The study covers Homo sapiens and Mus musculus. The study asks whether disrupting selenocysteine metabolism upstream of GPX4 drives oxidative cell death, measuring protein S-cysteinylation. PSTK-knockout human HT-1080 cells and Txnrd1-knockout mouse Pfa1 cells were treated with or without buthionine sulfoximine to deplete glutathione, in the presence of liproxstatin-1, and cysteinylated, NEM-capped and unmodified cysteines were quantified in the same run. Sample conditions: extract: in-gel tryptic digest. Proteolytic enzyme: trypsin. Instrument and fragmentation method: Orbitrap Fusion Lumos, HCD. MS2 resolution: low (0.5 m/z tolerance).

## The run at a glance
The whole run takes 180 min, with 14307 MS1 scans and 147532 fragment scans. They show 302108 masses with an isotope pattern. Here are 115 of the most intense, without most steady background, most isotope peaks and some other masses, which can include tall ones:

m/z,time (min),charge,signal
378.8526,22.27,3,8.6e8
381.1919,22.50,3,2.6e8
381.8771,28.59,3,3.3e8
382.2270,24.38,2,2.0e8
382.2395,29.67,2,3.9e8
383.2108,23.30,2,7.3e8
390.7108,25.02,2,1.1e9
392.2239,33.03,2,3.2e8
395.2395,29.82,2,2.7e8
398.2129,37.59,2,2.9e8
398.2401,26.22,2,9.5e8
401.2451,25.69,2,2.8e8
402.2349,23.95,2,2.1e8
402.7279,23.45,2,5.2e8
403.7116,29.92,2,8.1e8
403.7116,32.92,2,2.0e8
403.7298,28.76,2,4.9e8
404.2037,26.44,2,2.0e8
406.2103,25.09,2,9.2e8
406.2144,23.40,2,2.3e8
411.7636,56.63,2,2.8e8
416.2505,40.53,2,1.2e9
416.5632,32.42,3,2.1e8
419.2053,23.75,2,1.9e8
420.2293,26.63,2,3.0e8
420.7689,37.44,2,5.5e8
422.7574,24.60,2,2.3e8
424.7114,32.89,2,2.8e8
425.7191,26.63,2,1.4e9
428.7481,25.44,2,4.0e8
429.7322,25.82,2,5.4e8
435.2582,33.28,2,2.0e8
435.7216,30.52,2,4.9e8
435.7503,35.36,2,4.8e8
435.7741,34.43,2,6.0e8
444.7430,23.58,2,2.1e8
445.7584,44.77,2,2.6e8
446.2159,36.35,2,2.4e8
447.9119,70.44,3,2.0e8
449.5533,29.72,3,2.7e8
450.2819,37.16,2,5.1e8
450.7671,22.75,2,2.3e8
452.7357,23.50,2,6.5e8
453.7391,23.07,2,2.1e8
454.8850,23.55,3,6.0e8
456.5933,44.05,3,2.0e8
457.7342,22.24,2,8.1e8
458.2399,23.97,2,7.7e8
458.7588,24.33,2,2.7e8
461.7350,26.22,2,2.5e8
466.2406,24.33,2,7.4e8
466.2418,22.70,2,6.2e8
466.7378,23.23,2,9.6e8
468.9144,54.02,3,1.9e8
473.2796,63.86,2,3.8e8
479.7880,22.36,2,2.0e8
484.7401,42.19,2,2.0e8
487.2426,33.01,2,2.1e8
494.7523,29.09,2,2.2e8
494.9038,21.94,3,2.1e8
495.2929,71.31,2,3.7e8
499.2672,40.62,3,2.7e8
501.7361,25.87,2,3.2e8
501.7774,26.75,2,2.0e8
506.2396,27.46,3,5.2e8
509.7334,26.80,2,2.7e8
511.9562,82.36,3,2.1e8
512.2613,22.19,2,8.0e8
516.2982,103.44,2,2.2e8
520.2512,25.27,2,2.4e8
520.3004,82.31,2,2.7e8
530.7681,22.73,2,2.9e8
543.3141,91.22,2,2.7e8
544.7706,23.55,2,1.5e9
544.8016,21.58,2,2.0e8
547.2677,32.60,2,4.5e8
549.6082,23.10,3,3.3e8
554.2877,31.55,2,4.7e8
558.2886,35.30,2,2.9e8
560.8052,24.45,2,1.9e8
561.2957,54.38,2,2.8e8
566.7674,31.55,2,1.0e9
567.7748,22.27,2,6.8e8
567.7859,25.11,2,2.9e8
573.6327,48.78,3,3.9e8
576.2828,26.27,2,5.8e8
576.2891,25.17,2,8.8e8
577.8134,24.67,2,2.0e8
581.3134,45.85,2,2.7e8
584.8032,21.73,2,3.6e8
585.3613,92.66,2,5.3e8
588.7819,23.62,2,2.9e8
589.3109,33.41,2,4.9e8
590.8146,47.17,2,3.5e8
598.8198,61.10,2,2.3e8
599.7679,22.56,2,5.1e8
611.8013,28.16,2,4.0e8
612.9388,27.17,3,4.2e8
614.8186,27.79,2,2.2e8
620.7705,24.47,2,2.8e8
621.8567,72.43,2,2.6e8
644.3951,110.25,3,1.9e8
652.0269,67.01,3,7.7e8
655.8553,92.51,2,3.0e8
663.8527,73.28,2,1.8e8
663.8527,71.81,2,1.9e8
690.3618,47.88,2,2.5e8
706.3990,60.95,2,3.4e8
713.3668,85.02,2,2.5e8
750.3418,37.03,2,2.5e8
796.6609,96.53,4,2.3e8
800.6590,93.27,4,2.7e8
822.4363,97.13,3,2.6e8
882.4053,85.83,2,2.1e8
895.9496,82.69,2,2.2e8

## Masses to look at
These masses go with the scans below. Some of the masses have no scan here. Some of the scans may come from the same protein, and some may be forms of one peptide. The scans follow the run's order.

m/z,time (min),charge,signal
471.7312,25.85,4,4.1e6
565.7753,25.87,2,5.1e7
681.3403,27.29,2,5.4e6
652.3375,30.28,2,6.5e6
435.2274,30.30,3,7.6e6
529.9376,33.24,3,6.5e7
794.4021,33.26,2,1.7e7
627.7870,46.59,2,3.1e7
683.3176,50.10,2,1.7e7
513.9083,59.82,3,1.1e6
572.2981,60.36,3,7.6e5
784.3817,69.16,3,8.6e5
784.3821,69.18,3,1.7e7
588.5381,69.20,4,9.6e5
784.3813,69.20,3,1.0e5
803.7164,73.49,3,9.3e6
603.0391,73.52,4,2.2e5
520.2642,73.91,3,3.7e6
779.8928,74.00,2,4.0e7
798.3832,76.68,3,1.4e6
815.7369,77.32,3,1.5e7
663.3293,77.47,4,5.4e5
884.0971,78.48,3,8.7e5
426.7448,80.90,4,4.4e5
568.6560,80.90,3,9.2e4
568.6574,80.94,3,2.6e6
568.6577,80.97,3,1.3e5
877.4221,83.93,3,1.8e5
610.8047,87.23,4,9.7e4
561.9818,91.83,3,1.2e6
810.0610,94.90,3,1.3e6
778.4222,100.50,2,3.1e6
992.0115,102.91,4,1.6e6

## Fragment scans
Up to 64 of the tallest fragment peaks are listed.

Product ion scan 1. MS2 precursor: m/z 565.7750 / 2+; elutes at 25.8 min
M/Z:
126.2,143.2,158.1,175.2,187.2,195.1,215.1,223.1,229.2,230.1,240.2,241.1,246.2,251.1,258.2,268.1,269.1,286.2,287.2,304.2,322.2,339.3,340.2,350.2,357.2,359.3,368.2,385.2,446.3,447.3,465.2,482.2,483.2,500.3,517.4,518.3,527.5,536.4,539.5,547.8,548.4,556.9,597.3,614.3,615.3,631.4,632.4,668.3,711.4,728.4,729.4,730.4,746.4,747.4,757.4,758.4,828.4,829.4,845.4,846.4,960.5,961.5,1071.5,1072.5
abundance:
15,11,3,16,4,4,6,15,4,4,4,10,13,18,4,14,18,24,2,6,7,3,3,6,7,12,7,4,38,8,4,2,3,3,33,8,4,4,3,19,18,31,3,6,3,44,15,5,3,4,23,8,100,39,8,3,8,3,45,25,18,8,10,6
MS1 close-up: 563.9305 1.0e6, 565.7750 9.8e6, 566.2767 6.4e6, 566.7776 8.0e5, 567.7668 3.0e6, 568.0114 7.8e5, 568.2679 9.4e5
Identified fragments: 175.2: y1+ +R, 246.2: y2+ +A, 359.3: y3+ +L, 446.3: y4+ +S, 517.4: y5+ +A, 631.4: y6+ +N, 746.4: y7+ +D, 845.4: y8+ +V, 960.5: y9+ +D, 286.2: b2+ +[+42.0106]-QD, 385.2: b3+ +V, 158.1: y1-NH3+, 229.2: y2-NH3+, 728.4: y7-H2O+, 729.4: y7-NH3+, 828.4: y8-NH3+, 268.1: b2-H2O+, 269.1: b2-NH3+, 368.2: b3-NH3+, 482.2: b4-H2O+, 483.2: b4-NH3+, 597.3: b5-NH3+, 668.3: b6-NH3+, 143.2: a1+, 258.2: a2+, 357.2: a3+, 556.9: parent-H2O++, 447.3: y4+ iso1, 518.3: y5+ iso1, 632.4: y6+ iso1, 730.4: y7-NH3+ iso1, 747.4: y7+ iso1, 829.4: y8-NH3+ iso1, 846.4: y8+ iso1, 961.5: y9+ iso1
Potential peptides:
  [+42.0106]-QDVDNASLAR, likely, 65%
  other, long shot, 35%
From: Vimentin (VIM, P08670, Homo sapiens), if the peptide is right

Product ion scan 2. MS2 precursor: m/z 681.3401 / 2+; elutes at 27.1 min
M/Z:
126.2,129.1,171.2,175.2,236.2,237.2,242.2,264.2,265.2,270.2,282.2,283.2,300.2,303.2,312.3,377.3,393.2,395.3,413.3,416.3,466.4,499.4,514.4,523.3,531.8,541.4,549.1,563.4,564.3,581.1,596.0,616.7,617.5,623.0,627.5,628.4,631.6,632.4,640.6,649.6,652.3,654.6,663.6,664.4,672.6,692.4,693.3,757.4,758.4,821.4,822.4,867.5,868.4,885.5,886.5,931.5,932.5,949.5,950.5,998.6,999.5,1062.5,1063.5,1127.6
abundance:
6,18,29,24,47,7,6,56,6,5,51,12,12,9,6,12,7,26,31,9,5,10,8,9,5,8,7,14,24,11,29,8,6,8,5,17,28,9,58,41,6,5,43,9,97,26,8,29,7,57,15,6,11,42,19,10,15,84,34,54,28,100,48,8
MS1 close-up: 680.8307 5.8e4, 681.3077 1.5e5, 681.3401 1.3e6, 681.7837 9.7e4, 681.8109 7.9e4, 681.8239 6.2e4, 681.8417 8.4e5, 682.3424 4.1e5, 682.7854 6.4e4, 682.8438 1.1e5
Identified fragments: 175.2: y1+ +R, 303.2: y2+ +Q, 416.3: y3+ +L, 563.4: y4+ +M[+15.9949], 692.4: y5+ +E, 821.4: y6+ +E, 949.5: y7+ +Q, 1062.5: y8+ +L, 531.8: y8++, 596.0: y9++ +K, 300.2: b2+ +[+42.0106]-EK, 413.3: b3+ +L, 541.4: b4+ +Q, 931.5: y7-H2O+, 932.5: y7-NH3+, 466.4: y7-H2O++, 282.2: b2-H2O+, 395.3: b3-H2O+, 523.3: b4-H2O+, 652.3: b5-H2O+, 672.6: parent-H2O++, 693.3: y5+ iso1, 822.4: y6+ iso1, 950.5: y7+ iso1, 1063.5: y8+ iso1
Potential peptides:
  [+42.0106]-EKLQEEM[+15.9949]LQR, likely, 80%
  other, long shot, 20%
From: Vimentin (VIM, P08670, Homo sapiens), if the peptide is right

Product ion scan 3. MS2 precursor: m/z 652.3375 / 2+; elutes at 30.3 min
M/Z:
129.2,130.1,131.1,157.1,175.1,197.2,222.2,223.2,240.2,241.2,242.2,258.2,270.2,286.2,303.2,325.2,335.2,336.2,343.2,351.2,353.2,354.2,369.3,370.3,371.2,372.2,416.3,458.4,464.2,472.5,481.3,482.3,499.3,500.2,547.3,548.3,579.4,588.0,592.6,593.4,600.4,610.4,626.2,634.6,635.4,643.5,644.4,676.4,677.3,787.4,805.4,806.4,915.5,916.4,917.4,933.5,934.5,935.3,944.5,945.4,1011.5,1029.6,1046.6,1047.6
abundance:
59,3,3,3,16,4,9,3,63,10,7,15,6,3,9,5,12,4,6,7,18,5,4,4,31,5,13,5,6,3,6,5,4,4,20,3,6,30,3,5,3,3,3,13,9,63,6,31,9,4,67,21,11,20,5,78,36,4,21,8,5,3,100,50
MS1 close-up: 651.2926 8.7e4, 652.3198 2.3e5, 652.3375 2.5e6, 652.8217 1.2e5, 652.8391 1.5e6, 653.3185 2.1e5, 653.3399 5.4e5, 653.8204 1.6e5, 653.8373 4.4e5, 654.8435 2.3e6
Identified fragments: 175.1: y1+ +R, 303.2: y2+ +Q, 416.3: y3+ +L, 547.3: y4+ +M, 676.4: y5+ +E, 805.4: y6+ +E, 933.5: y7+ +Q, 1046.6: y8+ +L, 588.0: y9++ +K, 258.2: b2+ +EK, 371.2: b3+ +L, 499.3: b4+ +Q, 157.1: y1-H2O+, 286.2: y2-NH3+, 787.4: y6-H2O+, 915.5: y7-H2O+, 916.4: y7-NH3+, 1029.6: y8-NH3+, 240.2: b2-H2O+, 353.2: b3-H2O+, 481.3: b4-H2O+, 610.4: b5-H2O+, 343.2: a3+, 600.4: a5+, 643.5: parent-H2O++, 372.2: b3+ iso1, 548.3: y4+ iso1, 677.3: y5+ iso1, 806.4: y6+ iso1, 917.4: y7-NH3+ iso1, 934.5: y7+ iso1, 1047.6: y8+ iso1
Potential peptides:
  EKLQEEMLQR, near certain, 99%
From: Vimentin (VIM, P08670, Homo sapiens)

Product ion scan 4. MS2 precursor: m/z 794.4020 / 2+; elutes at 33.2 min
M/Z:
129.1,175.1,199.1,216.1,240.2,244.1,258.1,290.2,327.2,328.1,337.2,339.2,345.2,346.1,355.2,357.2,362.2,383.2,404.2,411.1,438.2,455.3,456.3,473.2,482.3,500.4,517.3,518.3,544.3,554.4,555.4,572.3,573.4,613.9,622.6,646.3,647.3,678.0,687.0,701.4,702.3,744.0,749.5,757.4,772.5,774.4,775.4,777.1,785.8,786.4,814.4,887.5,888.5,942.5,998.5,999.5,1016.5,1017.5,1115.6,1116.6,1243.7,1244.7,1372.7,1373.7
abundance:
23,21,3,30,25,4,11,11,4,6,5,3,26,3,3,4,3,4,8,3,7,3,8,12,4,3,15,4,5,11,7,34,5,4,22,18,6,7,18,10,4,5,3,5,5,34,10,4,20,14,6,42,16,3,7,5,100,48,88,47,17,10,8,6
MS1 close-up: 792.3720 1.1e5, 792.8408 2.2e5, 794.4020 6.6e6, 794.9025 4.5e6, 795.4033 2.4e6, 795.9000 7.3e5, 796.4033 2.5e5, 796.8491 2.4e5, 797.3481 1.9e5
Identified fragments: 175.1: y1+ +R, 290.2: y2+ +D, 404.2: y3+ +N, 517.3: y4+ +L, 646.3: y5+ +E, 774.4: y6+ +Q, 887.5: y7+ +L, 1016.5: y8+ +E, 1115.6: y9+ +V, 1243.7: y10+ +K, 622.6: y10++, 1372.7: y11+ +E, 687.0: y11++, 744.0: y12++ +N, 216.1: b2+ +TN, 345.2: b3+ +E, 473.2: b4+ +K, 572.3: b5+ +V, 701.4: b6+ +E, 814.4: b7+ +L, 942.5: b8+ +Q, 757.4: y6-NH3+, 998.5: y8-H2O+, 199.1: b2-NH3+, 327.2: b3-H2O+, 328.1: b3-NH3+, 455.3: b4-H2O+, 456.3: b4-NH3+, 554.4: b5-H2O+, 544.3: a5+, 785.8: parent-H2O++, 518.3: y4+ iso1, 573.4: b5+ iso1, 647.3: y5+ iso1, 702.3: b6+ iso1, 775.4: y6+ iso1, 888.5: y7+ iso1, 1017.5: y8+ iso1, 1116.6: y9+ iso1, 1244.7: y10+ iso1, 1373.7: y11+ iso1
Potential peptides:
  TNEKVELQELNDR, near certain, 99%
From: Vimentin (VIM, P08670, Homo sapiens) (or a close relative)

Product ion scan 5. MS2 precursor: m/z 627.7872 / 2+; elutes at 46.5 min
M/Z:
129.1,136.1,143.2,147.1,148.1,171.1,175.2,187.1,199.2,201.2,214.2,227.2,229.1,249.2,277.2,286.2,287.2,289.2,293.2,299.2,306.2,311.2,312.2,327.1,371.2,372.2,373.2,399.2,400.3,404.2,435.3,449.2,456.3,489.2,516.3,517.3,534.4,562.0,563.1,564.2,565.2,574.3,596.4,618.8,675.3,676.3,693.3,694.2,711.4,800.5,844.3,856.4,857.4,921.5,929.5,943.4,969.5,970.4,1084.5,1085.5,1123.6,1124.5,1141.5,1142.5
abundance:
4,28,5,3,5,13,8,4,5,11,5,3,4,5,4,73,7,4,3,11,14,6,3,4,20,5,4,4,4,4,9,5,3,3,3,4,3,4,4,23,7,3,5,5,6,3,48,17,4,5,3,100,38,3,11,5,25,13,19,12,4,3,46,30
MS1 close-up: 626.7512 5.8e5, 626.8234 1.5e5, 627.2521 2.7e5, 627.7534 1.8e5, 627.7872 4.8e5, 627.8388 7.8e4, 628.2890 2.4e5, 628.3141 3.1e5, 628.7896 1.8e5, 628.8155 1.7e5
Identified fragments: 175.2: y1+ +R, 306.2: y2+ +M, 435.3: y3+ +E, 564.2: y4+ +E, 693.3: y5+ +E, 856.4: y6+ +Y, 969.5: y7+ +L, 1084.5: y8+ +D, 1141.5: y9+ +G, 171.1: b2+ +LG, 286.2: b3+ +D, 399.2: b4+ +L, 289.2: y2-NH3+, 675.3: y5-H2O+, 1123.6: y9-H2O+, 143.2: a2+, 371.2: a4+, 136.1: immonium Y, 565.2: y4+ iso1, 694.2: y5+ iso1, 857.4: y6+ iso1, 970.4: y7+ iso1, 1085.5: y8+ iso1, 1142.5: y9+ iso1
Potential peptides:
  LGDLYEEEMR, near certain, 99%
From: Vimentin (VIM, P08670, Homo sapiens)

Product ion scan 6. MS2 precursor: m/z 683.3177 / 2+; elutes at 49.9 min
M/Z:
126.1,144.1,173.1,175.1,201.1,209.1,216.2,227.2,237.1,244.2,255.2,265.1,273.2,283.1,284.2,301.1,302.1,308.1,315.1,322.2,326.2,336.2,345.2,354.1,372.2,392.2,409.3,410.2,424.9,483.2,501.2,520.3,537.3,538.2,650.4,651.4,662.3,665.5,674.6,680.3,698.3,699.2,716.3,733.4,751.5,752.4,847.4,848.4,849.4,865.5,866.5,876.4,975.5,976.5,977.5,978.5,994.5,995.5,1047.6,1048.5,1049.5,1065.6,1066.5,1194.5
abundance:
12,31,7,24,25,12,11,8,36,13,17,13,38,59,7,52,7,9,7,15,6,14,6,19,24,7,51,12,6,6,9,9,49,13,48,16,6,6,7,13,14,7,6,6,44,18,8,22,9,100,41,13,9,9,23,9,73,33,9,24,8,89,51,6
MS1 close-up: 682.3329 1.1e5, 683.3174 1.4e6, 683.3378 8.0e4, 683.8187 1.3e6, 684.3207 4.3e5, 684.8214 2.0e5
Identified fragments: 175.1: y1+ +R, 322.2: y2+ +F, 409.3: y3+ +S, 537.3: y4+ +Q, 650.4: y5+ +L, 751.5: y6+ +T, 865.5: y7+ +N, 994.5: y8+ +E, 1065.6: y9+ +A, 1194.5: y10+ +E, 301.1: b2+ +[+42.0106]-EE, 372.2: b3+ +A, 501.2: b4+ +E, 716.3: b6+ +NT, 392.2: y3-NH3+, 520.3: y4-NH3+, 733.4: y6-H2O+, 847.4: y7-H2O+, 848.4: y7-NH3+, 976.5: y8-H2O+, 977.5: y8-NH3+, 1047.6: y9-H2O+, 1048.5: y9-NH3+, 283.1: b2-H2O+, 354.1: b3-H2O+, 483.2: b4-H2O+, 698.3: b6-H2O+, 144.1: a1+, 273.2: a2+, 674.6: parent-H2O++, 410.2: y3+ iso1, 538.2: y4+ iso1, 651.4: y5+ iso1, 752.4: y6+ iso1, 849.4: y7-NH3+ iso1, 866.5: y7+ iso1, 978.5: y8-NH3+ iso1, 995.5: y8+ iso1, 1049.5: y9-NH3+ iso1, 1066.5: y9+ iso1
Potential peptides:
  [+42.0106]-EEAENTLQSFR, likely, 75%
  other, long shot, 25%
From: Vimentin (VIM, P08670, Homo sapiens), if the peptide is right

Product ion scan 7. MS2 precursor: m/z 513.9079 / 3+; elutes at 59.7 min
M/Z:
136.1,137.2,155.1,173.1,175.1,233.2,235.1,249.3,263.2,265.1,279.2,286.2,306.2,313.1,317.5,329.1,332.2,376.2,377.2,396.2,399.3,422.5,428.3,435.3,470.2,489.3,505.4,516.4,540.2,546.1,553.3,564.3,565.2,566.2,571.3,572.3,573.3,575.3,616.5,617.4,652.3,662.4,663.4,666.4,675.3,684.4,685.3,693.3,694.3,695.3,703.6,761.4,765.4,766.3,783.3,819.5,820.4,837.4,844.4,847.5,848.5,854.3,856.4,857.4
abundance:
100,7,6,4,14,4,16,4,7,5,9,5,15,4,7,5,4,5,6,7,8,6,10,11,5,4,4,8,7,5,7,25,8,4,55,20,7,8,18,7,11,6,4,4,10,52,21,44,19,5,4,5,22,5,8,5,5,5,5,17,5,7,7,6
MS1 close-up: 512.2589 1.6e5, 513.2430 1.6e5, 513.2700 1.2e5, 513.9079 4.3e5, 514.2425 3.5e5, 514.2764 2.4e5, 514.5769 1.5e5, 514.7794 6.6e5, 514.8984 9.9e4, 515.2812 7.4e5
Relative to scan 5, this peptide measures about 285.14 Da heavier. The peaks in common include that scan's y1+, y2+, y3+, y4+, y5+ and y6+. Shifted by that mass: scan 5's b4+ to 684.4 (b6+ here).
Identified fragments: 175.1: y1+ +R, 306.2: y2+ +M, 435.3: y3+ +E, 564.3: y4+ +E, 693.3: y5+ +E, 856.4: y6+ +Y, 286.2: b2+ +[+42.0106]-SR, 399.3: b3+ +L, 684.4: b6+ +GDL, 847.5: b7+ +Y, 675.3: y5-H2O+, 666.4: b6-H2O+, 428.3: a4+, 571.3: b5+ or y9++, 136.1: immonium Y, 565.2: y4+ iso1, 685.3: b6+ iso1, 694.3: y5+ iso1, 848.5: b7+ iso1
Potential peptides:
  [+42.0106]-SRLGDLYEEEMR, likely, 65%
  other, long shot, 35%
From: Vimentin (VIM, P08670, Homo sapiens), if the peptide is right

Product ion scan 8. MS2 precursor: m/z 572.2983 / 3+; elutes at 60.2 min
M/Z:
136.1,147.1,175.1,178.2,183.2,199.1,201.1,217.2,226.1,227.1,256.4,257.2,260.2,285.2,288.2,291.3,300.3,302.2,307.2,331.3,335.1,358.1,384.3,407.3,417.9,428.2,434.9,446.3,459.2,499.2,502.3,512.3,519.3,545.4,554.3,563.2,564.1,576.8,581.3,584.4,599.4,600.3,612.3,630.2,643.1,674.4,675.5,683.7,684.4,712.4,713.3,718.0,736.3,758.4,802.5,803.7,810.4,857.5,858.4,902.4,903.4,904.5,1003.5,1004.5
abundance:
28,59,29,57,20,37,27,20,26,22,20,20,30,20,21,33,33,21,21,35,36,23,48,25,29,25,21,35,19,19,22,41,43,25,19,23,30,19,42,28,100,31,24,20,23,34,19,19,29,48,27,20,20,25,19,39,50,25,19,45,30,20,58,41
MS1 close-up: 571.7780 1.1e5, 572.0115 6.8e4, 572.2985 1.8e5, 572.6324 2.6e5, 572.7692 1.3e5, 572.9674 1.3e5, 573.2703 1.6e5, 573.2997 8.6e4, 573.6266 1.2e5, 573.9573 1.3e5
Identified fragments: 147.1: y1+ +K, 260.2: y2+ +L, 331.3: y3+ +A, 446.3: y4+ +D, 545.4: y5+ +V, 674.4: y6+ +E, 902.4: y7+ +C[+125.0477], 1003.5: y8+ +T, 502.3: y8++, 285.2: b2+ +RQ, 384.3: b3+ +V, 512.3: b4+ +Q, 599.4: b5+ +S, 300.3: b5++, 712.4: b6+ +L, 407.3: b7++ +T, 428.2: y4-H2O+, 581.3: b5-H2O+, 576.8: b9-H2O++, 600.3: b5+ iso1, 675.5: y6+ iso1, 713.3: b6+ iso1, 903.4: y7+ iso1, 1004.5: y8+ iso1
Potential peptides:
  RQVQSLTC[+125.0477]EVDALK, near certain, 99%
From: Vimentin (VIM, P08670, Homo sapiens)

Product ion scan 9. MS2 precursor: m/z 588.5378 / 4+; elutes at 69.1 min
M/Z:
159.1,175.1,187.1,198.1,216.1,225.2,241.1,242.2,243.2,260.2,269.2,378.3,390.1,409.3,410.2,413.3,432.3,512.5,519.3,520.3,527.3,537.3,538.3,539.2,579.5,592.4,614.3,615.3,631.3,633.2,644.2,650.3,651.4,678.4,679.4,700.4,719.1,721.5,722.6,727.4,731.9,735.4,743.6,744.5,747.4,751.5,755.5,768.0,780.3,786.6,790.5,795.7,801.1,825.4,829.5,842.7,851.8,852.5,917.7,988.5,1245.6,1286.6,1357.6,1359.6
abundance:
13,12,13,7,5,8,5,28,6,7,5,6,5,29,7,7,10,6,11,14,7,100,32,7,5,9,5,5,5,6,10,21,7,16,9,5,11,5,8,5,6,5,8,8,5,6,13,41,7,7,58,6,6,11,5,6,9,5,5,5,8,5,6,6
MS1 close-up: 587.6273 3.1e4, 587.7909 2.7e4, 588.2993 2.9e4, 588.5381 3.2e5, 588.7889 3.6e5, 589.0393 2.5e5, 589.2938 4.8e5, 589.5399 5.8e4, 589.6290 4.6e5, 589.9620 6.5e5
Identified fragments: 175.1: y1+ +R, 409.3: y3+ +SF, 537.3: y4+ +Q, 269.2: y4++, 650.3: y5+ +L, 751.5: y6+ +T, 242.2: b2+ +LQ, 631.3: b5+ +EEM, 579.5: b9++, 1286.6: b10+ +E, 644.2: b10++, 1357.6: b11+ +A, 743.6: b12++ +E, 801.1: b13++ +N, 519.3: y4-H2O+, 520.3: y4-NH3+, 225.2: b2-NH3+, 614.3: b5-NH3+, 727.4: b6-NH3+, 851.8: b14++ or y14-H2O++, 410.2: y3+ iso1, 538.3: y4+ iso1, 651.4: y5+ iso1
Potential peptides:
  LQEEMLQREEAENTLQSFR, near certain, 99%
From: Vimentin (VIM, P08670, Homo sapiens)

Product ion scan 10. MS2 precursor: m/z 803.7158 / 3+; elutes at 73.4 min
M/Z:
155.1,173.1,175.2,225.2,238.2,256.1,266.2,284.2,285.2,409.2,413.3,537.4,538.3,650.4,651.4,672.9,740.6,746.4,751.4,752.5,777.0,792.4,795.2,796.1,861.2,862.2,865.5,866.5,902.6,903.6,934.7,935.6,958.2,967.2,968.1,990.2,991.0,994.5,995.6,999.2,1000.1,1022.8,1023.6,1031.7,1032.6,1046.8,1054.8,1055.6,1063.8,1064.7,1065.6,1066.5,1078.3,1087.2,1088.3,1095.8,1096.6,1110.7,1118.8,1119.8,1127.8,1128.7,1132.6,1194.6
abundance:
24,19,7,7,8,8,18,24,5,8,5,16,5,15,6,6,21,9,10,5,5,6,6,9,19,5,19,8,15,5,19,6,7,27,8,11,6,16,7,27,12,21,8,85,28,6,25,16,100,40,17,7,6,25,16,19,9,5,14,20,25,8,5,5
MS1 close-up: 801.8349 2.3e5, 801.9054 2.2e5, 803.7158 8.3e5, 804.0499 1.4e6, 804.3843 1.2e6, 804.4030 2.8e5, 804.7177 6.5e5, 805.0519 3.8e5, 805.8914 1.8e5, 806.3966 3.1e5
Against scan 9, this peptide measures about 58.00 Da heavier. Recurring here: that scan's y1+, y3+, y4+, y5+ and y6+. Moved by the same mass, divided by the ion's charge: that scan's b10++ to 672.9.
Identified fragments: 175.2: y1+ +R, 409.2: y3+ +SF, 537.4: y4+ +Q, 650.4: y5+ +L, 751.4: y6+ +T, 865.5: y7+ +N, 994.5: y8+ +E, 1194.6: y10+ +EA, 740.6: y12++ +RE, 861.2: y14++ +LQ, 934.7: y15++ +M[+15.9949], 999.2: y16++ +E, 1063.8: y17++ +E, 1127.8: y18++ +Q, 284.2: b2+ +[+42.0106]-LQ, 413.3: b3+ +E, 672.9: b10++, 990.2: y16-H2O++, 1054.8: y17-H2O++, 266.2: b2-H2O+, 256.1: a2+, 538.3: y4+ iso1, 651.4: y5+ iso1, 752.5: y6+ iso1, 866.5: y7+ iso1, 995.6: y8+ iso1
Potential peptides:
  [+42.0106]-LQEEM[+15.9949]LQREEAENTLQSFR, very likely, 85%
  other, long shot, 15%
From: Vimentin (VIM, P08670, Homo sapiens)

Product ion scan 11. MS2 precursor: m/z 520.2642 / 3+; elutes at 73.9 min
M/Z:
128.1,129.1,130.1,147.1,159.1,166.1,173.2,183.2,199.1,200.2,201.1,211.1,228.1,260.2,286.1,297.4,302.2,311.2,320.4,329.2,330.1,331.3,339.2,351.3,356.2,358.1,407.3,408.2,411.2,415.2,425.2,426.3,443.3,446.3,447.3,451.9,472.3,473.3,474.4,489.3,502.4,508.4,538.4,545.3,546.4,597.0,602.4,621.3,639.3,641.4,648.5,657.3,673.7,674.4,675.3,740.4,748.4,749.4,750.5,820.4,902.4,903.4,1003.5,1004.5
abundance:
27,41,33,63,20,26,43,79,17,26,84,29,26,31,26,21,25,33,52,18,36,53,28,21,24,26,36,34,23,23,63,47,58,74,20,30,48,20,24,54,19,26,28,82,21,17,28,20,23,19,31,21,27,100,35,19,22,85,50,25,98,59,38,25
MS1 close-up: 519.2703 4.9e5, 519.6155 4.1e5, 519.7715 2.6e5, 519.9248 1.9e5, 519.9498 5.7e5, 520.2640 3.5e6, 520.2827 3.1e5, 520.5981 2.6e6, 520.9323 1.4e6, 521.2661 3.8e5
Compared with scan 8, the neutral mass is about 156.10 Da lighter. Recurring here: scan 8's y2+, y3+, y4+, y5+, y6+, y7+, y8+ and y8++. Moved by the same mass: that scan's b3+ to 228.1 (b2+ here), b4+ to 356.2 (b3+ here).
Identified fragments: 147.1: y1+ +K, 260.2: y2+ +L, 331.3: y3+ +A, 166.1: y3++, 446.3: y4+ +D, 545.3: y5+ +V, 674.4: y6+ +E, 902.4: y7+ +C[+125.0477], 451.9: y7++, 1003.5: y8+ +T, 502.4: y8++, 602.4: y10++ +SL, 228.1: b2+ +QV, 356.2: b3+ +Q, 129.1: y1-H2O+, 211.1: b2-NH3+, 339.2: b3-NH3+, 425.2: b4-H2O+, 538.4: b5-H2O+, 639.3: b6-H2O+, 320.4: b6-H2O++, 641.4: b11-H2O++, 200.2: a2+, 415.2: a4+, 443.3: b4+ or b7++, 447.3: y4+ iso1, 546.4: y5+ iso1, 675.3: y6+ iso1, 903.4: y7+ iso1, 1004.5: y8+ iso1
Potential peptides:
  QVQSLTC[+125.0477]EVDALK, near certain, 99%
From: Vimentin (VIM, P08670, Homo sapiens)

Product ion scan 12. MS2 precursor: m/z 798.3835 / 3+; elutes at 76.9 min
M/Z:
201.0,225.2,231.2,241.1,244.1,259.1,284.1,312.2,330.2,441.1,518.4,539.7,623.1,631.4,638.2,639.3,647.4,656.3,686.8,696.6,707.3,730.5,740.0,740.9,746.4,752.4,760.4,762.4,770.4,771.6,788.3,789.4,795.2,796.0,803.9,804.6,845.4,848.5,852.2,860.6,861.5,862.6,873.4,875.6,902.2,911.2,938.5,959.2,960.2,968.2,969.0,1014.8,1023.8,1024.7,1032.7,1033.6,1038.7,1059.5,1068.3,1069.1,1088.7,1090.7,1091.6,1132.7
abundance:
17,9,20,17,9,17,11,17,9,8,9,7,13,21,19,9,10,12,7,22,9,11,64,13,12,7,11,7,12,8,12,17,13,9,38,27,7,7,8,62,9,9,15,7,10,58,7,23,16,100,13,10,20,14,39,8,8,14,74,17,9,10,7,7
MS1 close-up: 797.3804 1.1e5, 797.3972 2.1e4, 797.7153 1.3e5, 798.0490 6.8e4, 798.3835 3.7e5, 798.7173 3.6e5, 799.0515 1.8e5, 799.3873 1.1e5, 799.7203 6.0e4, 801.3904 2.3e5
Identified fragments: 631.4: y6+, 746.4: y7+ +D, 845.4: y8+ +V, 1088.7: y10+ +QD, 623.1: y11++ +R, 696.6: y12++ +F, 740.0: y13++ +S, 803.9: y14++ +Q, 860.6: y15++ +L, 911.2: y16++ +T, 968.2: y17++ +N, 1032.7: y18++ +E, 1068.3: y19++ +A, 1132.7: y20++ +E, 259.1: b2+ +EE, 330.2: b3+ +A, 241.1: b2-H2O+, 312.2: b3-H2O+, 441.1: b4-H2O+, 656.3: b6-H2O+, 770.4: b7-NH3+, 231.2: a2+, 771.6: b7-NH3+ iso1
Potential peptides:
  EEAENTLQSFRQDVDNASLAR, near certain, 99%
From: Vimentin (VIM, P08670, Homo sapiens)

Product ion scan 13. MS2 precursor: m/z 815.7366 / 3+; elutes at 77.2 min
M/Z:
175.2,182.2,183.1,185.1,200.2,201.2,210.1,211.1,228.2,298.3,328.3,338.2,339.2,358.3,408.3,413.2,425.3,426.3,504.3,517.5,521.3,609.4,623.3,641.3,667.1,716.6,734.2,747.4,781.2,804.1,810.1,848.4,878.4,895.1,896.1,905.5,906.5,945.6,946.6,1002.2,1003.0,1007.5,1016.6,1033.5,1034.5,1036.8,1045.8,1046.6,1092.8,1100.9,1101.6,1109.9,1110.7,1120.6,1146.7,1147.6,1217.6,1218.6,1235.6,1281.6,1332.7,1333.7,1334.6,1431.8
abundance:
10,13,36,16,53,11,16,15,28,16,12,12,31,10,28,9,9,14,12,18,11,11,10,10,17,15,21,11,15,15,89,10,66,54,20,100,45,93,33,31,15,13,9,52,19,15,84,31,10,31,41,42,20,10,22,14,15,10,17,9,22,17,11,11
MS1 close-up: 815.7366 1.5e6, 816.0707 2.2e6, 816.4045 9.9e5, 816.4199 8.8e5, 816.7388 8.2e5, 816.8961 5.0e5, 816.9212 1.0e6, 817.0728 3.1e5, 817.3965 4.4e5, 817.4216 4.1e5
Relative to scan 11, this peptide measures about 886.42 Da heavier. Recurring here: that scan's b2+. Shifted by that mass, divided by the ion's charge: that scan's y1+ to 1033.5 (y9+ here), y2+ to 1146.7 (y10+ here), y3+ to 1217.6 (y11+ here), y3++ to 609.4 (y11++ here), y4+ to 1332.7 (y12+ here).
Identified fragments: 175.2: y1+ +R, 504.3: y4+ +SLE, 747.4: y6+ +NE, 848.4: y7+ +T, 905.5: y8+ +G, 1033.5: y9+ +K, 517.5: y9++, 1146.7: y10+ +L, 1217.6: y11+ +A, 609.4: y11++, 1332.7: y12+ +D, 667.1: y12++, 1431.8: y13+ +V, 716.6: y13++, 781.2: y14++ +E, 521.3: y14+++, 895.1: y15++ +C[+125.0477], 945.6: y16++ +T, 1002.2: y17++ +L, 1045.8: y18++ +S, 1109.9: y19++ +Q, 228.2: b2+ +QV, 1016.6: y9-NH3+, 210.1: b2-H2O+, 338.2: b3-H2O+, 339.2: b3-NH3+, 426.3: b4-NH3+, 1281.6: b11-H2O+, 200.2: a2+, 328.3: a3+, 810.1: parent-H2O+++, 906.5: y8+ iso1, 1034.5: y9+ iso1, 1147.6: y10+ iso1, 1218.6: y11+ iso1, 1333.7: y12+ iso1
Potential peptides:
  QVQSLTC[+125.0477]EVDALKGTNESLER, near certain, 99%
From: Vimentin (VIM, P08670, Homo sapiens)

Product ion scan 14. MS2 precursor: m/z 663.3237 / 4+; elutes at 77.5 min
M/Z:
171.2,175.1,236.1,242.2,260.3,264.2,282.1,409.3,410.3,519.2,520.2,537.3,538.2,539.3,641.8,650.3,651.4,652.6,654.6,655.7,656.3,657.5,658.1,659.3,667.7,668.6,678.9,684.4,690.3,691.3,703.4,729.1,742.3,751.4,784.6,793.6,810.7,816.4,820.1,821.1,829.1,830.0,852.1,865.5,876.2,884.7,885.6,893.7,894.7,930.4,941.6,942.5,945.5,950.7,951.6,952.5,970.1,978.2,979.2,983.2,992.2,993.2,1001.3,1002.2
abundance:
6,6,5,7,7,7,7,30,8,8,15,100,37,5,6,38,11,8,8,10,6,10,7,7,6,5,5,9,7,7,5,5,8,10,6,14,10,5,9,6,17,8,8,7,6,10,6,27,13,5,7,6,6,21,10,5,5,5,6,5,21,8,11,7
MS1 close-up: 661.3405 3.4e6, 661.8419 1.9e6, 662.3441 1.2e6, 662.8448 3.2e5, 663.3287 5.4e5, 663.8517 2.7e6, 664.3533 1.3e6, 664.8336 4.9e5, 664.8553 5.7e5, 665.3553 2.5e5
Relative to scan 10, the neutral mass is about 241.14 Da heavier. Shared peaks include scan 10's y1+, y3+, y4+, y5+, y6+ and y7+. Shifted by that mass, divided by the ion's charge: that scan's b10++ to 793.6 (b12++ here).
Identified fragments: 175.1: y1+ +R, 409.3: y3+ +SF, 537.3: y4+ +Q, 650.3: y5+ +L, 751.4: y6+ +T, 865.5: y7+ +N, 930.4: b7+, 729.1: b11++, 793.6: b12++ +E, 829.1: b13++ +A, 893.7: b14++ +E, 950.7: b15++ +N, 1001.3: b16++ +T, 519.2: y4-H2O+, 520.2: y4-NH3+, 282.1: b2-H2O+, 992.2: b16-H2O++, 410.3: y3+ iso1, 538.2: y4+ iso1, 651.4: y5+ iso1
Potential peptides:
  [+42.0106]-EKLQEEMLQREEAENTLQSFR, likely, 75%
  other, long shot, 25%
From: Vimentin (VIM, P08670, Homo sapiens), if the peptide is right

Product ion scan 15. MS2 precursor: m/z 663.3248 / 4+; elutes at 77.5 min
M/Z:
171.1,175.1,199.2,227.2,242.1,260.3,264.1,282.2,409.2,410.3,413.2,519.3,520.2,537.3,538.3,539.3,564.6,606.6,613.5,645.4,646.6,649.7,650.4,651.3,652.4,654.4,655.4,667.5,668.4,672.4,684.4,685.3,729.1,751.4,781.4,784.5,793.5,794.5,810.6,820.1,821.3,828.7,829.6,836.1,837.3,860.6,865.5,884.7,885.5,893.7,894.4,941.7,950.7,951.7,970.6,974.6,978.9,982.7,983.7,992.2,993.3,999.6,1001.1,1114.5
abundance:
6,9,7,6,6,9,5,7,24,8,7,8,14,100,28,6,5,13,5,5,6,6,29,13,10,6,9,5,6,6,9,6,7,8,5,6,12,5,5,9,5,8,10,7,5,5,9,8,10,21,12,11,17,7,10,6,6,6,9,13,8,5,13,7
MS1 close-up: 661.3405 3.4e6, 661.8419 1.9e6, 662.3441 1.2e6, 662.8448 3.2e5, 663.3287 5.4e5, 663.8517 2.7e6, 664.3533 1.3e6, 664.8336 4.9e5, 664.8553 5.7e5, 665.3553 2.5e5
Compared with scan 10, this peptide measures about 241.14 Da heavier. Recurring here: scan 10's y1+, y3+, y4+, y5+, y6+ and y7+. Moved by the same mass, divided by the ion's charge: that scan's b10++ to 793.5 (b12++ here).
Identified fragments: 175.1: y1+ +R, 409.2: y3+ +SF, 537.3: y4+ +Q, 650.4: y5+ +L, 751.4: y6+ +T, 865.5: y7+ +N, 413.2: b3+ +[+42.0106]-EKL, 729.1: b11++, 793.5: b12++ +E, 893.7: b14++ +AE, 950.7: b15++ +N, 1001.1: b16++ +T, 519.3: y4-H2O+, 520.2: y4-NH3+, 282.2: b2-H2O+, 781.4: b6-H2O+, 941.7: b15-H2O++, 992.2: b16-H2O++, 820.1: b13-H2O++ or b20-H2O+++, 410.3: y3+ iso1, 538.3: y4+ iso1, 651.3: y5+ iso1
Potential peptides:
  [+42.0106]-EKLQEEMLQREEAENTLQSFR, very likely, 85%
  other, long shot, 15%
From: Vimentin (VIM, P08670, Homo sapiens)

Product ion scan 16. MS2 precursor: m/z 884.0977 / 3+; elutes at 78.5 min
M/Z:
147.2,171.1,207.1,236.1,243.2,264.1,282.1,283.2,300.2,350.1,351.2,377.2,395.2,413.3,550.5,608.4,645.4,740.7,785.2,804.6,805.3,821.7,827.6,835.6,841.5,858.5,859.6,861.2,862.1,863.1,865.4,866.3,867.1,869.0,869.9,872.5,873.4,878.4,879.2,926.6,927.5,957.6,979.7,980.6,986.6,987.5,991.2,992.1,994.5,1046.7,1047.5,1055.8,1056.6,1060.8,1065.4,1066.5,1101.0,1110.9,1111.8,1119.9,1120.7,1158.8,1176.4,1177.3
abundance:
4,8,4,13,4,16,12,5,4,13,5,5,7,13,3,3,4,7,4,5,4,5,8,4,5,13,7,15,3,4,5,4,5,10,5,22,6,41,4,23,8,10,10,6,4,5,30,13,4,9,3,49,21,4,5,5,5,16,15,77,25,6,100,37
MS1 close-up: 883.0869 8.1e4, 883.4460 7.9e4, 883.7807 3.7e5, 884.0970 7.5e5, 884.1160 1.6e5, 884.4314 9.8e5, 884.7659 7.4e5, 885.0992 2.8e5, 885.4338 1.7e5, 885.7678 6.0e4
Relative to scan 10, this peptide measures about 241.15 Da heavier. The peaks in common include that scan's y7+, y8+ and y14++. Moved by the same mass, divided by the ion's charge: that scan's y16++ to 1119.9 (y18++ here).
Identified fragments: 865.4: y7+, 994.5: y8+ +E, 1065.4: y9+ +A, 804.6: y13++, 861.2: y14++ +L, 926.6: y15++ +M, 991.2: y16++ +E, 1055.8: y17++ +E, 1119.9: y18++ +Q, 1176.4: y19++ +L, 300.2: b2+ +EK[+42.0106], 413.3: b3+ +L, 207.1: b3++, 1046.7: y17-H2O++, 282.1: b2-H2O+, 395.2: b3-H2O+, 1110.9: y18-H2O++ or y18-NH3++, 878.4: parent-H2O+++
Potential peptides:
  EK[+42.0106]LQEEMLQREEAENTLQSFR, likely, 65%
  [+42.0106]-EKLQEEMLQREEAENTLQSFR, long shot, 15%
  other, long shot, 20%
The peaks do not settle the modification site.
From: Vimentin (VIM, P08670, Homo sapiens), if the peptide is right

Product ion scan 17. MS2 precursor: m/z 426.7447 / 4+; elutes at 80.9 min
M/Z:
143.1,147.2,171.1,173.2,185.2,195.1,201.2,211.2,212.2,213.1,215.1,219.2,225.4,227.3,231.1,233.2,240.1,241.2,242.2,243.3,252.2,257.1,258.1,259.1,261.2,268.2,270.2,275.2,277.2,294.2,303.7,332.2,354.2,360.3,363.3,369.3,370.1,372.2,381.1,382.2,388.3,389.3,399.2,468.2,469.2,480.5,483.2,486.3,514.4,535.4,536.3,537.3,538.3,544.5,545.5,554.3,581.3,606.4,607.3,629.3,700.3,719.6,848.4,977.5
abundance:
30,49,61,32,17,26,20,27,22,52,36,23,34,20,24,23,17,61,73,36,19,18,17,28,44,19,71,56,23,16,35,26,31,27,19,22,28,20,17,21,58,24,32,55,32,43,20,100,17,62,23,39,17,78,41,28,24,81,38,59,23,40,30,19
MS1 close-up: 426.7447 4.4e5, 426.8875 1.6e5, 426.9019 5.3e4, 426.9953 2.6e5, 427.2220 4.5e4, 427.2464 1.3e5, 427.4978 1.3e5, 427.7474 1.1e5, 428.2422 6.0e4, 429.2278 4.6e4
Identified fragments: 147.2: y1+ +K, 275.2: y2+ +K, 388.3: y3+ +L, 535.4: y4+ +F, 268.2: y4++, 606.4: y5+ +A, 303.7: y5++, 719.6: y6+ +I, 360.3: y6++, 848.4: y7+ +E, 977.5: y8+ +E, 369.3: y9+++ +Q, 171.1: b1+ +[+42.0106]-K, 270.2: b2+ +V, 399.2: b3+ +E, 486.3: b4+ +S, 252.2: b2-H2O+, 381.1: b3-H2O+, 382.2: b3-NH3+, 468.2: b4-H2O+, 581.3: b5-H2O+, 143.1: a1+, 242.2: a2+, 536.3: y4+ iso1, 607.3: y5+ iso1
Potential peptides:
  [+42.0106]-KVESLQEEIAFLKK, very likely, 90%
From: Vimentin (VIM, P08670, Homo sapiens)

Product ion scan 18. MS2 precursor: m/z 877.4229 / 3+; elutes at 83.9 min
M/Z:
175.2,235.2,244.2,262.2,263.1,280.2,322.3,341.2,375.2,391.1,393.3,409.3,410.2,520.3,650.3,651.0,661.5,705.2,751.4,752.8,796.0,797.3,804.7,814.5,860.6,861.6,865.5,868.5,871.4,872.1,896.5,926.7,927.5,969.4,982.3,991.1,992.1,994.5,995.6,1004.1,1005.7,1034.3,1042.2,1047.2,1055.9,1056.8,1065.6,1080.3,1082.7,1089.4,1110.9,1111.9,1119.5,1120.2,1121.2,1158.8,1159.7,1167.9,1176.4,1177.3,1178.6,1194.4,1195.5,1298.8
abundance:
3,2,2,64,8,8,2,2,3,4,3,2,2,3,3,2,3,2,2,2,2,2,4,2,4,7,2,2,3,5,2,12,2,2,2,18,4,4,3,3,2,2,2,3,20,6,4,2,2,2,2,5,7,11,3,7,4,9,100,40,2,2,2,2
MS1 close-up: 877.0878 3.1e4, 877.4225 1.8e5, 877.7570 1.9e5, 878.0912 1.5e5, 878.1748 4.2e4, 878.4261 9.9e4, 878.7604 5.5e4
Relative to scan 15, this peptide measures about 20.02 Da lighter. Shared peaks include scan 15's y1+, y3+, y6+ and y7+. Shifted by that mass: that scan's b3+ to 393.3.
Identified fragments: 175.2: y1+ +R, 409.3: y3+ +SF, 751.4: y6+ +TLQ, 865.5: y7+ +N, 994.5: y8+ +E, 1065.6: y9+ +A, 804.7: y13++, 926.7: y15++ +ML, 1055.9: y17++ +EE, 1119.5: y18++ +Q, 1176.4: y19++ +L, 280.2: b2+ +E[+21.9819]K, 393.3: b3+ +L, 520.3: y4-NH3+, 262.2: b2-H2O+, 375.2: b3-H2O+, 991.1: b16++ or y16++, 995.6: y8+ iso1
Potential peptides:
  EKLQEEMLQREEAENTLQSFR plus a sodium ion in place of a proton (+21.982 Da), site not determined, very likely, 90%
From: Vimentin (VIM, P08670, Homo sapiens)

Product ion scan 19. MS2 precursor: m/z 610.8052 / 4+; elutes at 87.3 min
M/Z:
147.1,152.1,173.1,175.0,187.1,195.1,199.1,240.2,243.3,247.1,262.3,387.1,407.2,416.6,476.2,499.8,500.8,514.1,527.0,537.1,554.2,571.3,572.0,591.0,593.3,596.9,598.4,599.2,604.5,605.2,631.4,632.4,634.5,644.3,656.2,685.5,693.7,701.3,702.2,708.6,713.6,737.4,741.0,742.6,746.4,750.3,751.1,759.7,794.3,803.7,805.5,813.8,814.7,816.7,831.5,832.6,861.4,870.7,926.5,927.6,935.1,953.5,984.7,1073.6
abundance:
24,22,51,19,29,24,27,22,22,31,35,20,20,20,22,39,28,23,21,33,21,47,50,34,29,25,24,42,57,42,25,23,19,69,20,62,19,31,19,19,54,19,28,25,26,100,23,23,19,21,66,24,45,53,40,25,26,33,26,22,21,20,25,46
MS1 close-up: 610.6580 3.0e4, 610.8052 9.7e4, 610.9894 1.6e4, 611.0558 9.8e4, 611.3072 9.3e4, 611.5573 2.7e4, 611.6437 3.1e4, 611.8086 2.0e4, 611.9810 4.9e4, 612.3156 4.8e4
Identified fragments: 147.1: y1+ +K, 262.3: y2+ +D, 514.1: y8++, 685.5: y11++ +LN[+0.9840]D, 750.3: y12++ +E, 935.1: y15++ +ELQ, 984.7: y16++ +V, 742.6: y18+++ +EK, 701.3: b6+, 593.3: b10++, 634.5: y5-H2O+, 199.1: b2-NH3+, 870.7: y14++ or y7+
Potential peptides:
  TNEKVELQELN[+0.9840]DRFANYIDK, likely, 80%
  TNEKVELQELNDRFAN[+0.9840]YIDK, long shot, 10%
The peaks do not settle the modification site.
From: Vimentin (VIM, P08670, Homo sapiens)

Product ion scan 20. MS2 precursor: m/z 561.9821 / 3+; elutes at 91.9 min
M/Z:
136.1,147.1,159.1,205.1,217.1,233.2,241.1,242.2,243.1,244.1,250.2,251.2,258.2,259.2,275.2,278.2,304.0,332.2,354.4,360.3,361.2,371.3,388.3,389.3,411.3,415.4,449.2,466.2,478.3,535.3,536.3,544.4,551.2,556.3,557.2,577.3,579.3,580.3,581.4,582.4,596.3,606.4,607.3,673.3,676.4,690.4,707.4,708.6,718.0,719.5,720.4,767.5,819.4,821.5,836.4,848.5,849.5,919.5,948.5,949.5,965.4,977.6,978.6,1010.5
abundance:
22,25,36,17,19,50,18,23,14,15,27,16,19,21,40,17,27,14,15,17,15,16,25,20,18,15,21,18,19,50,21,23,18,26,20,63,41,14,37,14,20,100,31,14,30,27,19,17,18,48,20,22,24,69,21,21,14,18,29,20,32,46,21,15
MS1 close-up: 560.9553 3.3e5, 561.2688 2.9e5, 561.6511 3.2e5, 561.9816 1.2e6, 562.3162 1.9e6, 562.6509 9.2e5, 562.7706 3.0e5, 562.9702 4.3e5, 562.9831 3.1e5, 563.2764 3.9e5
Identified fragments: no assignments
Potential peptides: unassigned

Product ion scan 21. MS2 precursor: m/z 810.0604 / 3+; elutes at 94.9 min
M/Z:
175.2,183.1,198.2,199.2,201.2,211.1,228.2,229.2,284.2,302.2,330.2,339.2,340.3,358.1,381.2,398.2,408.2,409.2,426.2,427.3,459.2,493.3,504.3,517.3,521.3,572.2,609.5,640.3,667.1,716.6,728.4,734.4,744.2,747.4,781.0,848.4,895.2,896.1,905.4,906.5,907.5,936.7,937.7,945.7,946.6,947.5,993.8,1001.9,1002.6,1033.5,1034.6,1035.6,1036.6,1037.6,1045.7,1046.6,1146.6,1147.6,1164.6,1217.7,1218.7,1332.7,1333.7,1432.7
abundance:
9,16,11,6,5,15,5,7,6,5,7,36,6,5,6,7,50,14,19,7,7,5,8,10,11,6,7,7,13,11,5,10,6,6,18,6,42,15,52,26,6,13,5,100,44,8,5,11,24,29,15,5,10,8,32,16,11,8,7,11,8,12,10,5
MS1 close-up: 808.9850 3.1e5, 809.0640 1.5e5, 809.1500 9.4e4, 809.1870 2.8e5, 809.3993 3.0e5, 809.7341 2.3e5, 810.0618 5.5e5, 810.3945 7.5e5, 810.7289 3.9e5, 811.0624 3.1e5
Against scan 13, this peptide measures about 17.03 Da lighter. Shared peaks include that scan's y12+, y12++, y13++, y14++, y15++, y16++, y17++ and y18++. Shifted by that mass: that scan's b2+ to 211.1.
Identified fragments: 175.2: y1+ +R, 504.3: y4+ +SLE, 747.4: y6+ +NE, 848.4: y7+ +T, 905.4: y8+ +G, 1033.5: y9+ +K, 517.3: y9++, 1146.6: y10+ +L, 1217.7: y11+ +A, 609.5: y11++, 1332.7: y12+ +D, 667.1: y12++, 716.6: y13++ +V, 781.0: y14++ +E, 895.2: y15++ +C[+125.0477], 945.7: y16++ +T, 1001.9: y17++ +L, 1045.7: y18++ +S, 211.1: b2+ +[-17.0265]-QV, 339.2: b3+ +Q, 426.2: b4+ +S, 640.3: b6+ +LT, 1036.6: y18-H2O++, 408.2: b4-H2O+, 183.1: a2+, 398.2: a4+, 521.3: b5-H2O+ or y14+++, 734.4: y19-H2O+++ or y19-NH3+++, 409.2: b4-H2O+ iso1, 427.3: b4+ iso1, 906.5: y8+ iso1, 1034.6: y9+ iso1, 1147.6: y10+ iso1, 1218.7: y11+ iso1, 1333.7: y12+ iso1
Potential peptides:
  [-17.0265]-QVQSLTC[+125.0477]EVDALKGTNESLER, near certain, 99%
From: Vimentin (VIM, P08670, Homo sapiens)

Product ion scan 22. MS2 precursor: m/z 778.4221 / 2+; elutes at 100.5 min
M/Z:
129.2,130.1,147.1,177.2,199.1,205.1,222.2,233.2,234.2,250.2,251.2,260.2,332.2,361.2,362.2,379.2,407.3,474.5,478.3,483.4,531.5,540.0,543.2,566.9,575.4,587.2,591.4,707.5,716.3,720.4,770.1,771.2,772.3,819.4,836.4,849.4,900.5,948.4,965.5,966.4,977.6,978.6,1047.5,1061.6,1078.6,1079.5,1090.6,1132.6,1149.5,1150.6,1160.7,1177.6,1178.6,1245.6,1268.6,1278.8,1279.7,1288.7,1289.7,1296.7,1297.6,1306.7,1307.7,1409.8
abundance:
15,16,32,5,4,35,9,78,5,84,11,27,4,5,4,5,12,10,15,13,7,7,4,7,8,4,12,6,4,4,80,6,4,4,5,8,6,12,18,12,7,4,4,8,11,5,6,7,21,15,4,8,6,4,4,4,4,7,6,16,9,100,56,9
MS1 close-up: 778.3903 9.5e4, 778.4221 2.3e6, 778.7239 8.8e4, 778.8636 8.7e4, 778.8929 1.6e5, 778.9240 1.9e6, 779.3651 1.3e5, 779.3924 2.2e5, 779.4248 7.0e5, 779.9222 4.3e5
Identified fragments: no assignments
Potential peptides: unknown

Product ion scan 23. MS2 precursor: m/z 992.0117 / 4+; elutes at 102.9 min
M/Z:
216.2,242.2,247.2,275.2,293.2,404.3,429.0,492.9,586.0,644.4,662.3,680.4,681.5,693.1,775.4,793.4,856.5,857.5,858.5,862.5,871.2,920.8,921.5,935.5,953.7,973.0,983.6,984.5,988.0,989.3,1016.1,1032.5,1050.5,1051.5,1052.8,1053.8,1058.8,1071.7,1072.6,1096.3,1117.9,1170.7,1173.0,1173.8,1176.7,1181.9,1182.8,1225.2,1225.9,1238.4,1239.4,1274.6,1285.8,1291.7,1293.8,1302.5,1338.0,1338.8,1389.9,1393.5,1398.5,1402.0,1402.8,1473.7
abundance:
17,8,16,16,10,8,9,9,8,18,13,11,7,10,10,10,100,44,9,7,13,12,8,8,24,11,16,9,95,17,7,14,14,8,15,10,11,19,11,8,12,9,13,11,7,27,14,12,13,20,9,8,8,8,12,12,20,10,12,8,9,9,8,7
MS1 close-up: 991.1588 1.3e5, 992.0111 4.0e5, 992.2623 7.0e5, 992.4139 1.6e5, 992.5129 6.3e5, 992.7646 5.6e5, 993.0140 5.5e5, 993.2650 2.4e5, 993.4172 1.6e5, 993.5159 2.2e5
Identified fragments: 644.4: y6+, 856.5: y8+ +PD, 429.0: y8++, 492.9: y9++ +K, 1071.7: y10+ +S, 1170.7: y11+ +V, 586.0: y11++, 1285.8: y12+ +D, 693.1: y13++ +V, 871.2: y16++ +QID, 920.8: y17++ +V, 989.3: y18++ +H, 1117.9: y20++ +EQ, 1181.9: y21++ +Q, 1238.4: y22++ +I, 1302.5: y23++ +Q, 1338.0: y24++ +A, 1402.0: y25++ +Q, 1096.3: y29+++, 293.2: b2+ +[+42.0106]-LH, 680.4: b5+ +EEE, 793.4: b6+ +I, 921.5: b7+ +Q, 1050.5: b8+ +E, 1291.7: b10+ +LQ, 1398.5: b23++, 275.2: b2-H2O+, 404.3: b3-H2O+, 662.3: b5-H2O+, 775.4: b6-H2O+, 1032.5: b8-H2O+, 1274.6: b10-NH3+, 1473.7: b12-NH3+, 857.5: y8+ iso1, 1051.5: b8+ iso1, 1072.6: y10+ iso1
Potential peptides:
  [+42.0106]-LHEEEIQELQAQIQEQHVQIDVDVSKPDLTAALR, likely, 70%
  other, long shot, 30%
From: Vimentin (VIM, P08670, Homo sapiens), if the peptide is right

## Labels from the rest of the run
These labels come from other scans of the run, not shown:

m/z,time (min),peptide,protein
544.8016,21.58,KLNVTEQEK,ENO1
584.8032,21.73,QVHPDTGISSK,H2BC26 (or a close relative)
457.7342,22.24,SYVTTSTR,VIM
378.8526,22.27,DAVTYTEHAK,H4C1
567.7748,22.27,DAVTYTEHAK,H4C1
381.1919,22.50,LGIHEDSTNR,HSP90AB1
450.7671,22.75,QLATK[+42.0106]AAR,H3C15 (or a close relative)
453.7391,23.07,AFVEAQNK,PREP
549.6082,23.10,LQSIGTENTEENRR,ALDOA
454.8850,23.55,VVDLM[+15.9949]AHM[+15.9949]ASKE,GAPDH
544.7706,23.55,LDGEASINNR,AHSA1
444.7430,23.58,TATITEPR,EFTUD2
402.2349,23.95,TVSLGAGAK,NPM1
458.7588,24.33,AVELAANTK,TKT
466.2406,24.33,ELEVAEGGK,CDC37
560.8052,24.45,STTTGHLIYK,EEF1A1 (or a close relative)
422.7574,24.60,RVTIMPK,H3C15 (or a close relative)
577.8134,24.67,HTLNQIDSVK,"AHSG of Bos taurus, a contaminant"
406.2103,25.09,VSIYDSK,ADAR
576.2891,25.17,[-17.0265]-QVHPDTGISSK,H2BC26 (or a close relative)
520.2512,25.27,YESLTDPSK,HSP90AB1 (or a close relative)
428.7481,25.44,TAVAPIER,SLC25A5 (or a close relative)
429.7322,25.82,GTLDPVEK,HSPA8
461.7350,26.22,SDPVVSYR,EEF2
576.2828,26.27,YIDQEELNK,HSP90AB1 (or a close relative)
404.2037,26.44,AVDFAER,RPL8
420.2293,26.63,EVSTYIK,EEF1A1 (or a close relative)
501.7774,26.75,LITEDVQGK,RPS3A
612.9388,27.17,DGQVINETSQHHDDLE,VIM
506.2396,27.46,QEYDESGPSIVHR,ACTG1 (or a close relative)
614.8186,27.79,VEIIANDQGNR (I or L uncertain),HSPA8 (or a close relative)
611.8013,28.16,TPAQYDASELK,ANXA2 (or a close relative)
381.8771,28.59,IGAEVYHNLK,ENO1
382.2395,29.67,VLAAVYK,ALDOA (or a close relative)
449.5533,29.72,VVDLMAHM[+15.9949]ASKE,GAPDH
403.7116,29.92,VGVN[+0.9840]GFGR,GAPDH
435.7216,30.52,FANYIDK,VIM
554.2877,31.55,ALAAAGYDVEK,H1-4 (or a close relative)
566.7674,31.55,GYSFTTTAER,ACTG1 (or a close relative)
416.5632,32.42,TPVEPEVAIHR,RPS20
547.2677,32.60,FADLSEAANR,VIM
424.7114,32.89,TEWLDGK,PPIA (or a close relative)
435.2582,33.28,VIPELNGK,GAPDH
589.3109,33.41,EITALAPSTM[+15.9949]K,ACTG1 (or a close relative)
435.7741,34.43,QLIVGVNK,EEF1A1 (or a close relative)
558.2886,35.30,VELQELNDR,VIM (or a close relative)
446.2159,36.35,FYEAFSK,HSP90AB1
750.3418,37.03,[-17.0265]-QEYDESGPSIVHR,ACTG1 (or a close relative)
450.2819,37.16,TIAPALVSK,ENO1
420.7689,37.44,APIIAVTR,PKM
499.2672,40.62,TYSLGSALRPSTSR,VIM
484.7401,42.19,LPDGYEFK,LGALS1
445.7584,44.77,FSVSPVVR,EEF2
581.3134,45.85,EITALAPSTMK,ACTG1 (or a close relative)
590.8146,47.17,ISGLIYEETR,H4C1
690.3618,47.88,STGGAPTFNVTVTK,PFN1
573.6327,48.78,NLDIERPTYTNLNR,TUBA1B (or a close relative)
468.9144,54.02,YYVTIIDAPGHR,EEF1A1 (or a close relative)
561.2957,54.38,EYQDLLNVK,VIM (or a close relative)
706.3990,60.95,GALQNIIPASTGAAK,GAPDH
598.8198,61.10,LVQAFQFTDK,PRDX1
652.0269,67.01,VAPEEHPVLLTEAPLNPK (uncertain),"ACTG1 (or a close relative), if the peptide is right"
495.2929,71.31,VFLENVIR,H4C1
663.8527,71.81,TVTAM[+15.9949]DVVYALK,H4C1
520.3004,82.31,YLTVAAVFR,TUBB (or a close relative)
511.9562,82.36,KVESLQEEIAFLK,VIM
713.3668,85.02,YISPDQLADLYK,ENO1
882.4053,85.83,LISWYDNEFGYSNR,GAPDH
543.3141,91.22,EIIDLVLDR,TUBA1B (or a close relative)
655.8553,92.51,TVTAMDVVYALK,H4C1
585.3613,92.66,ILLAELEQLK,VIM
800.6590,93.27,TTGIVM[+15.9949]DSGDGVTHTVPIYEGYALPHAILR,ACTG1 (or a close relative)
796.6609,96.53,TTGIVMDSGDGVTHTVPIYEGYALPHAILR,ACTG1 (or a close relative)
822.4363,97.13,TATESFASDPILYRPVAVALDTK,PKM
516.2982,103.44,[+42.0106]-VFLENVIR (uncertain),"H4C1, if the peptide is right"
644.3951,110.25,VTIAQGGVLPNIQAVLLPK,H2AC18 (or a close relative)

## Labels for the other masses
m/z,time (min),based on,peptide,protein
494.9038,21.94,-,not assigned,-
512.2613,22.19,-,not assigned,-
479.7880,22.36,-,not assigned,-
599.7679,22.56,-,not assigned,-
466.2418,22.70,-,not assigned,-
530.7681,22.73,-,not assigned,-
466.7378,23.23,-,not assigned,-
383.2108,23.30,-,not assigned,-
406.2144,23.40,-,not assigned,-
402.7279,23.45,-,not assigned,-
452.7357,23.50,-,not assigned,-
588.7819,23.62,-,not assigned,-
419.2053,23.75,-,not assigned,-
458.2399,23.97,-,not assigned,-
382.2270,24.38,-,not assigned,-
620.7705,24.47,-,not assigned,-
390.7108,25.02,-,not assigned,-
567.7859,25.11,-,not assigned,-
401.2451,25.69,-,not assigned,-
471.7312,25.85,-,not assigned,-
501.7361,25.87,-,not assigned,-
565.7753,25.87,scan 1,[+42.0106]-QDVDNASLAR (uncertain),"VIM, if the peptide is right"
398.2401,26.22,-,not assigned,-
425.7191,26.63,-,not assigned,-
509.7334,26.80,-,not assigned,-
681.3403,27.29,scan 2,[+42.0106]-EKLQEEM[+15.9949]LQR (uncertain),"VIM, if the peptide is right"
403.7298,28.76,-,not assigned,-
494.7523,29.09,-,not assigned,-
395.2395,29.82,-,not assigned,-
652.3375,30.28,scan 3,EKLQEEMLQR,VIM
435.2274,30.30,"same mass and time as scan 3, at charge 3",EKLQEEMLQR,VIM
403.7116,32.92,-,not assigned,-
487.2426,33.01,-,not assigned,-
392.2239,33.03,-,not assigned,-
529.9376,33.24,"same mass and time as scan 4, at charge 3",TNEKVELQELNDR,VIM (or a close relative)
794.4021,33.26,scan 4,TNEKVELQELNDR,VIM (or a close relative)
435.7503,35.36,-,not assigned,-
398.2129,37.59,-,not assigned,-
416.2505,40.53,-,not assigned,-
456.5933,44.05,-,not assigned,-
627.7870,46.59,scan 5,LGDLYEEEMR,VIM
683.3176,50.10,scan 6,[+42.0106]-EEAENTLQSFR (uncertain),"VIM, if the peptide is right"
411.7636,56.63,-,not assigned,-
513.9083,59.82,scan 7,[+42.0106]-SRLGDLYEEEMR (uncertain),"VIM, if the peptide is right"
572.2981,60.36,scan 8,RQVQSLTC[+125.0477]EVDALK,VIM
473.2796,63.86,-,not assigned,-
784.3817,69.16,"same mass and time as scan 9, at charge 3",LQEEMLQREEAENTLQSFR,VIM
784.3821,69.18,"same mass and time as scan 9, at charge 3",LQEEMLQREEAENTLQSFR,VIM
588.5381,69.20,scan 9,LQEEMLQREEAENTLQSFR,VIM
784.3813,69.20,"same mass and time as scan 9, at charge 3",LQEEMLQREEAENTLQSFR,VIM
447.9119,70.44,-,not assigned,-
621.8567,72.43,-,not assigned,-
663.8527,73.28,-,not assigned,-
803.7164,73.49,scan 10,[+42.0106]-LQEEM[+15.9949]LQREEAENTLQSFR,VIM
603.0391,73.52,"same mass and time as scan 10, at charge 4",[+42.0106]-LQEEM[+15.9949]LQREEAENTLQSFR,VIM
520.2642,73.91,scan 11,QVQSLTC[+125.0477]EVDALK,VIM
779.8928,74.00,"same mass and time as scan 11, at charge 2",QVQSLTC[+125.0477]EVDALK,VIM
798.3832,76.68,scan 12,EEAENTLQSFRQDVDNASLAR,VIM
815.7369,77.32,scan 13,QVQSLTC[+125.0477]EVDALKGTNESLER,VIM
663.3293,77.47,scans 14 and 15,[+42.0106]-EKLQEEMLQREEAENTLQSFR,VIM
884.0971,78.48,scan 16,EK[+42.0106]LQEEMLQREEAENTLQSFR (uncertain),"VIM, if the peptide is right"
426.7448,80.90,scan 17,[+42.0106]-KVESLQEEIAFLKK,VIM
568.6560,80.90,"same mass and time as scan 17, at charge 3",[+42.0106]-KVESLQEEIAFLKK,VIM
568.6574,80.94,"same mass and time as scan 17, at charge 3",[+42.0106]-KVESLQEEIAFLKK,VIM
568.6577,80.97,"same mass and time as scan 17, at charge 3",[+42.0106]-KVESLQEEIAFLKK,VIM
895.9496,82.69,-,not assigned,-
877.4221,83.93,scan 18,"EKLQEEMLQREEAENTLQSFR and a sodium ion in place of a proton (+21.982 Da), position not fixed by the fragments",VIM
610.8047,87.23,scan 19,TNEKVELQELN[+0.9840]DRFANYIDK (site uncertain),VIM
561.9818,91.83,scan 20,not assigned,-
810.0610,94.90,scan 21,[-17.0265]-QVQSLTC[+125.0477]EVDALKGTNESLER,VIM
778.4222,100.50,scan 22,not assigned,-
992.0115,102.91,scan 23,[+42.0106]-LHEEEIQELQAQIQEQHVQIDVDVSKPDLTAALR (uncertain),"VIM, if the peptide is right"

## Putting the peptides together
- Scans 3, 4, 5, 8, 9, 10, 11, 12, 13, 15, 17, 18, 19 and 21: 11 peptides of Vimentin (VIM, P08670, Homo sapiens). These scans cover residues 101-120, 146-155, 187-217, 223-236 and 321-342 of its 466 residues. 1 of the peptides could also come from a close relative. Scans 1, 2, 6, 7, 14, 16 and 23 may belong here too.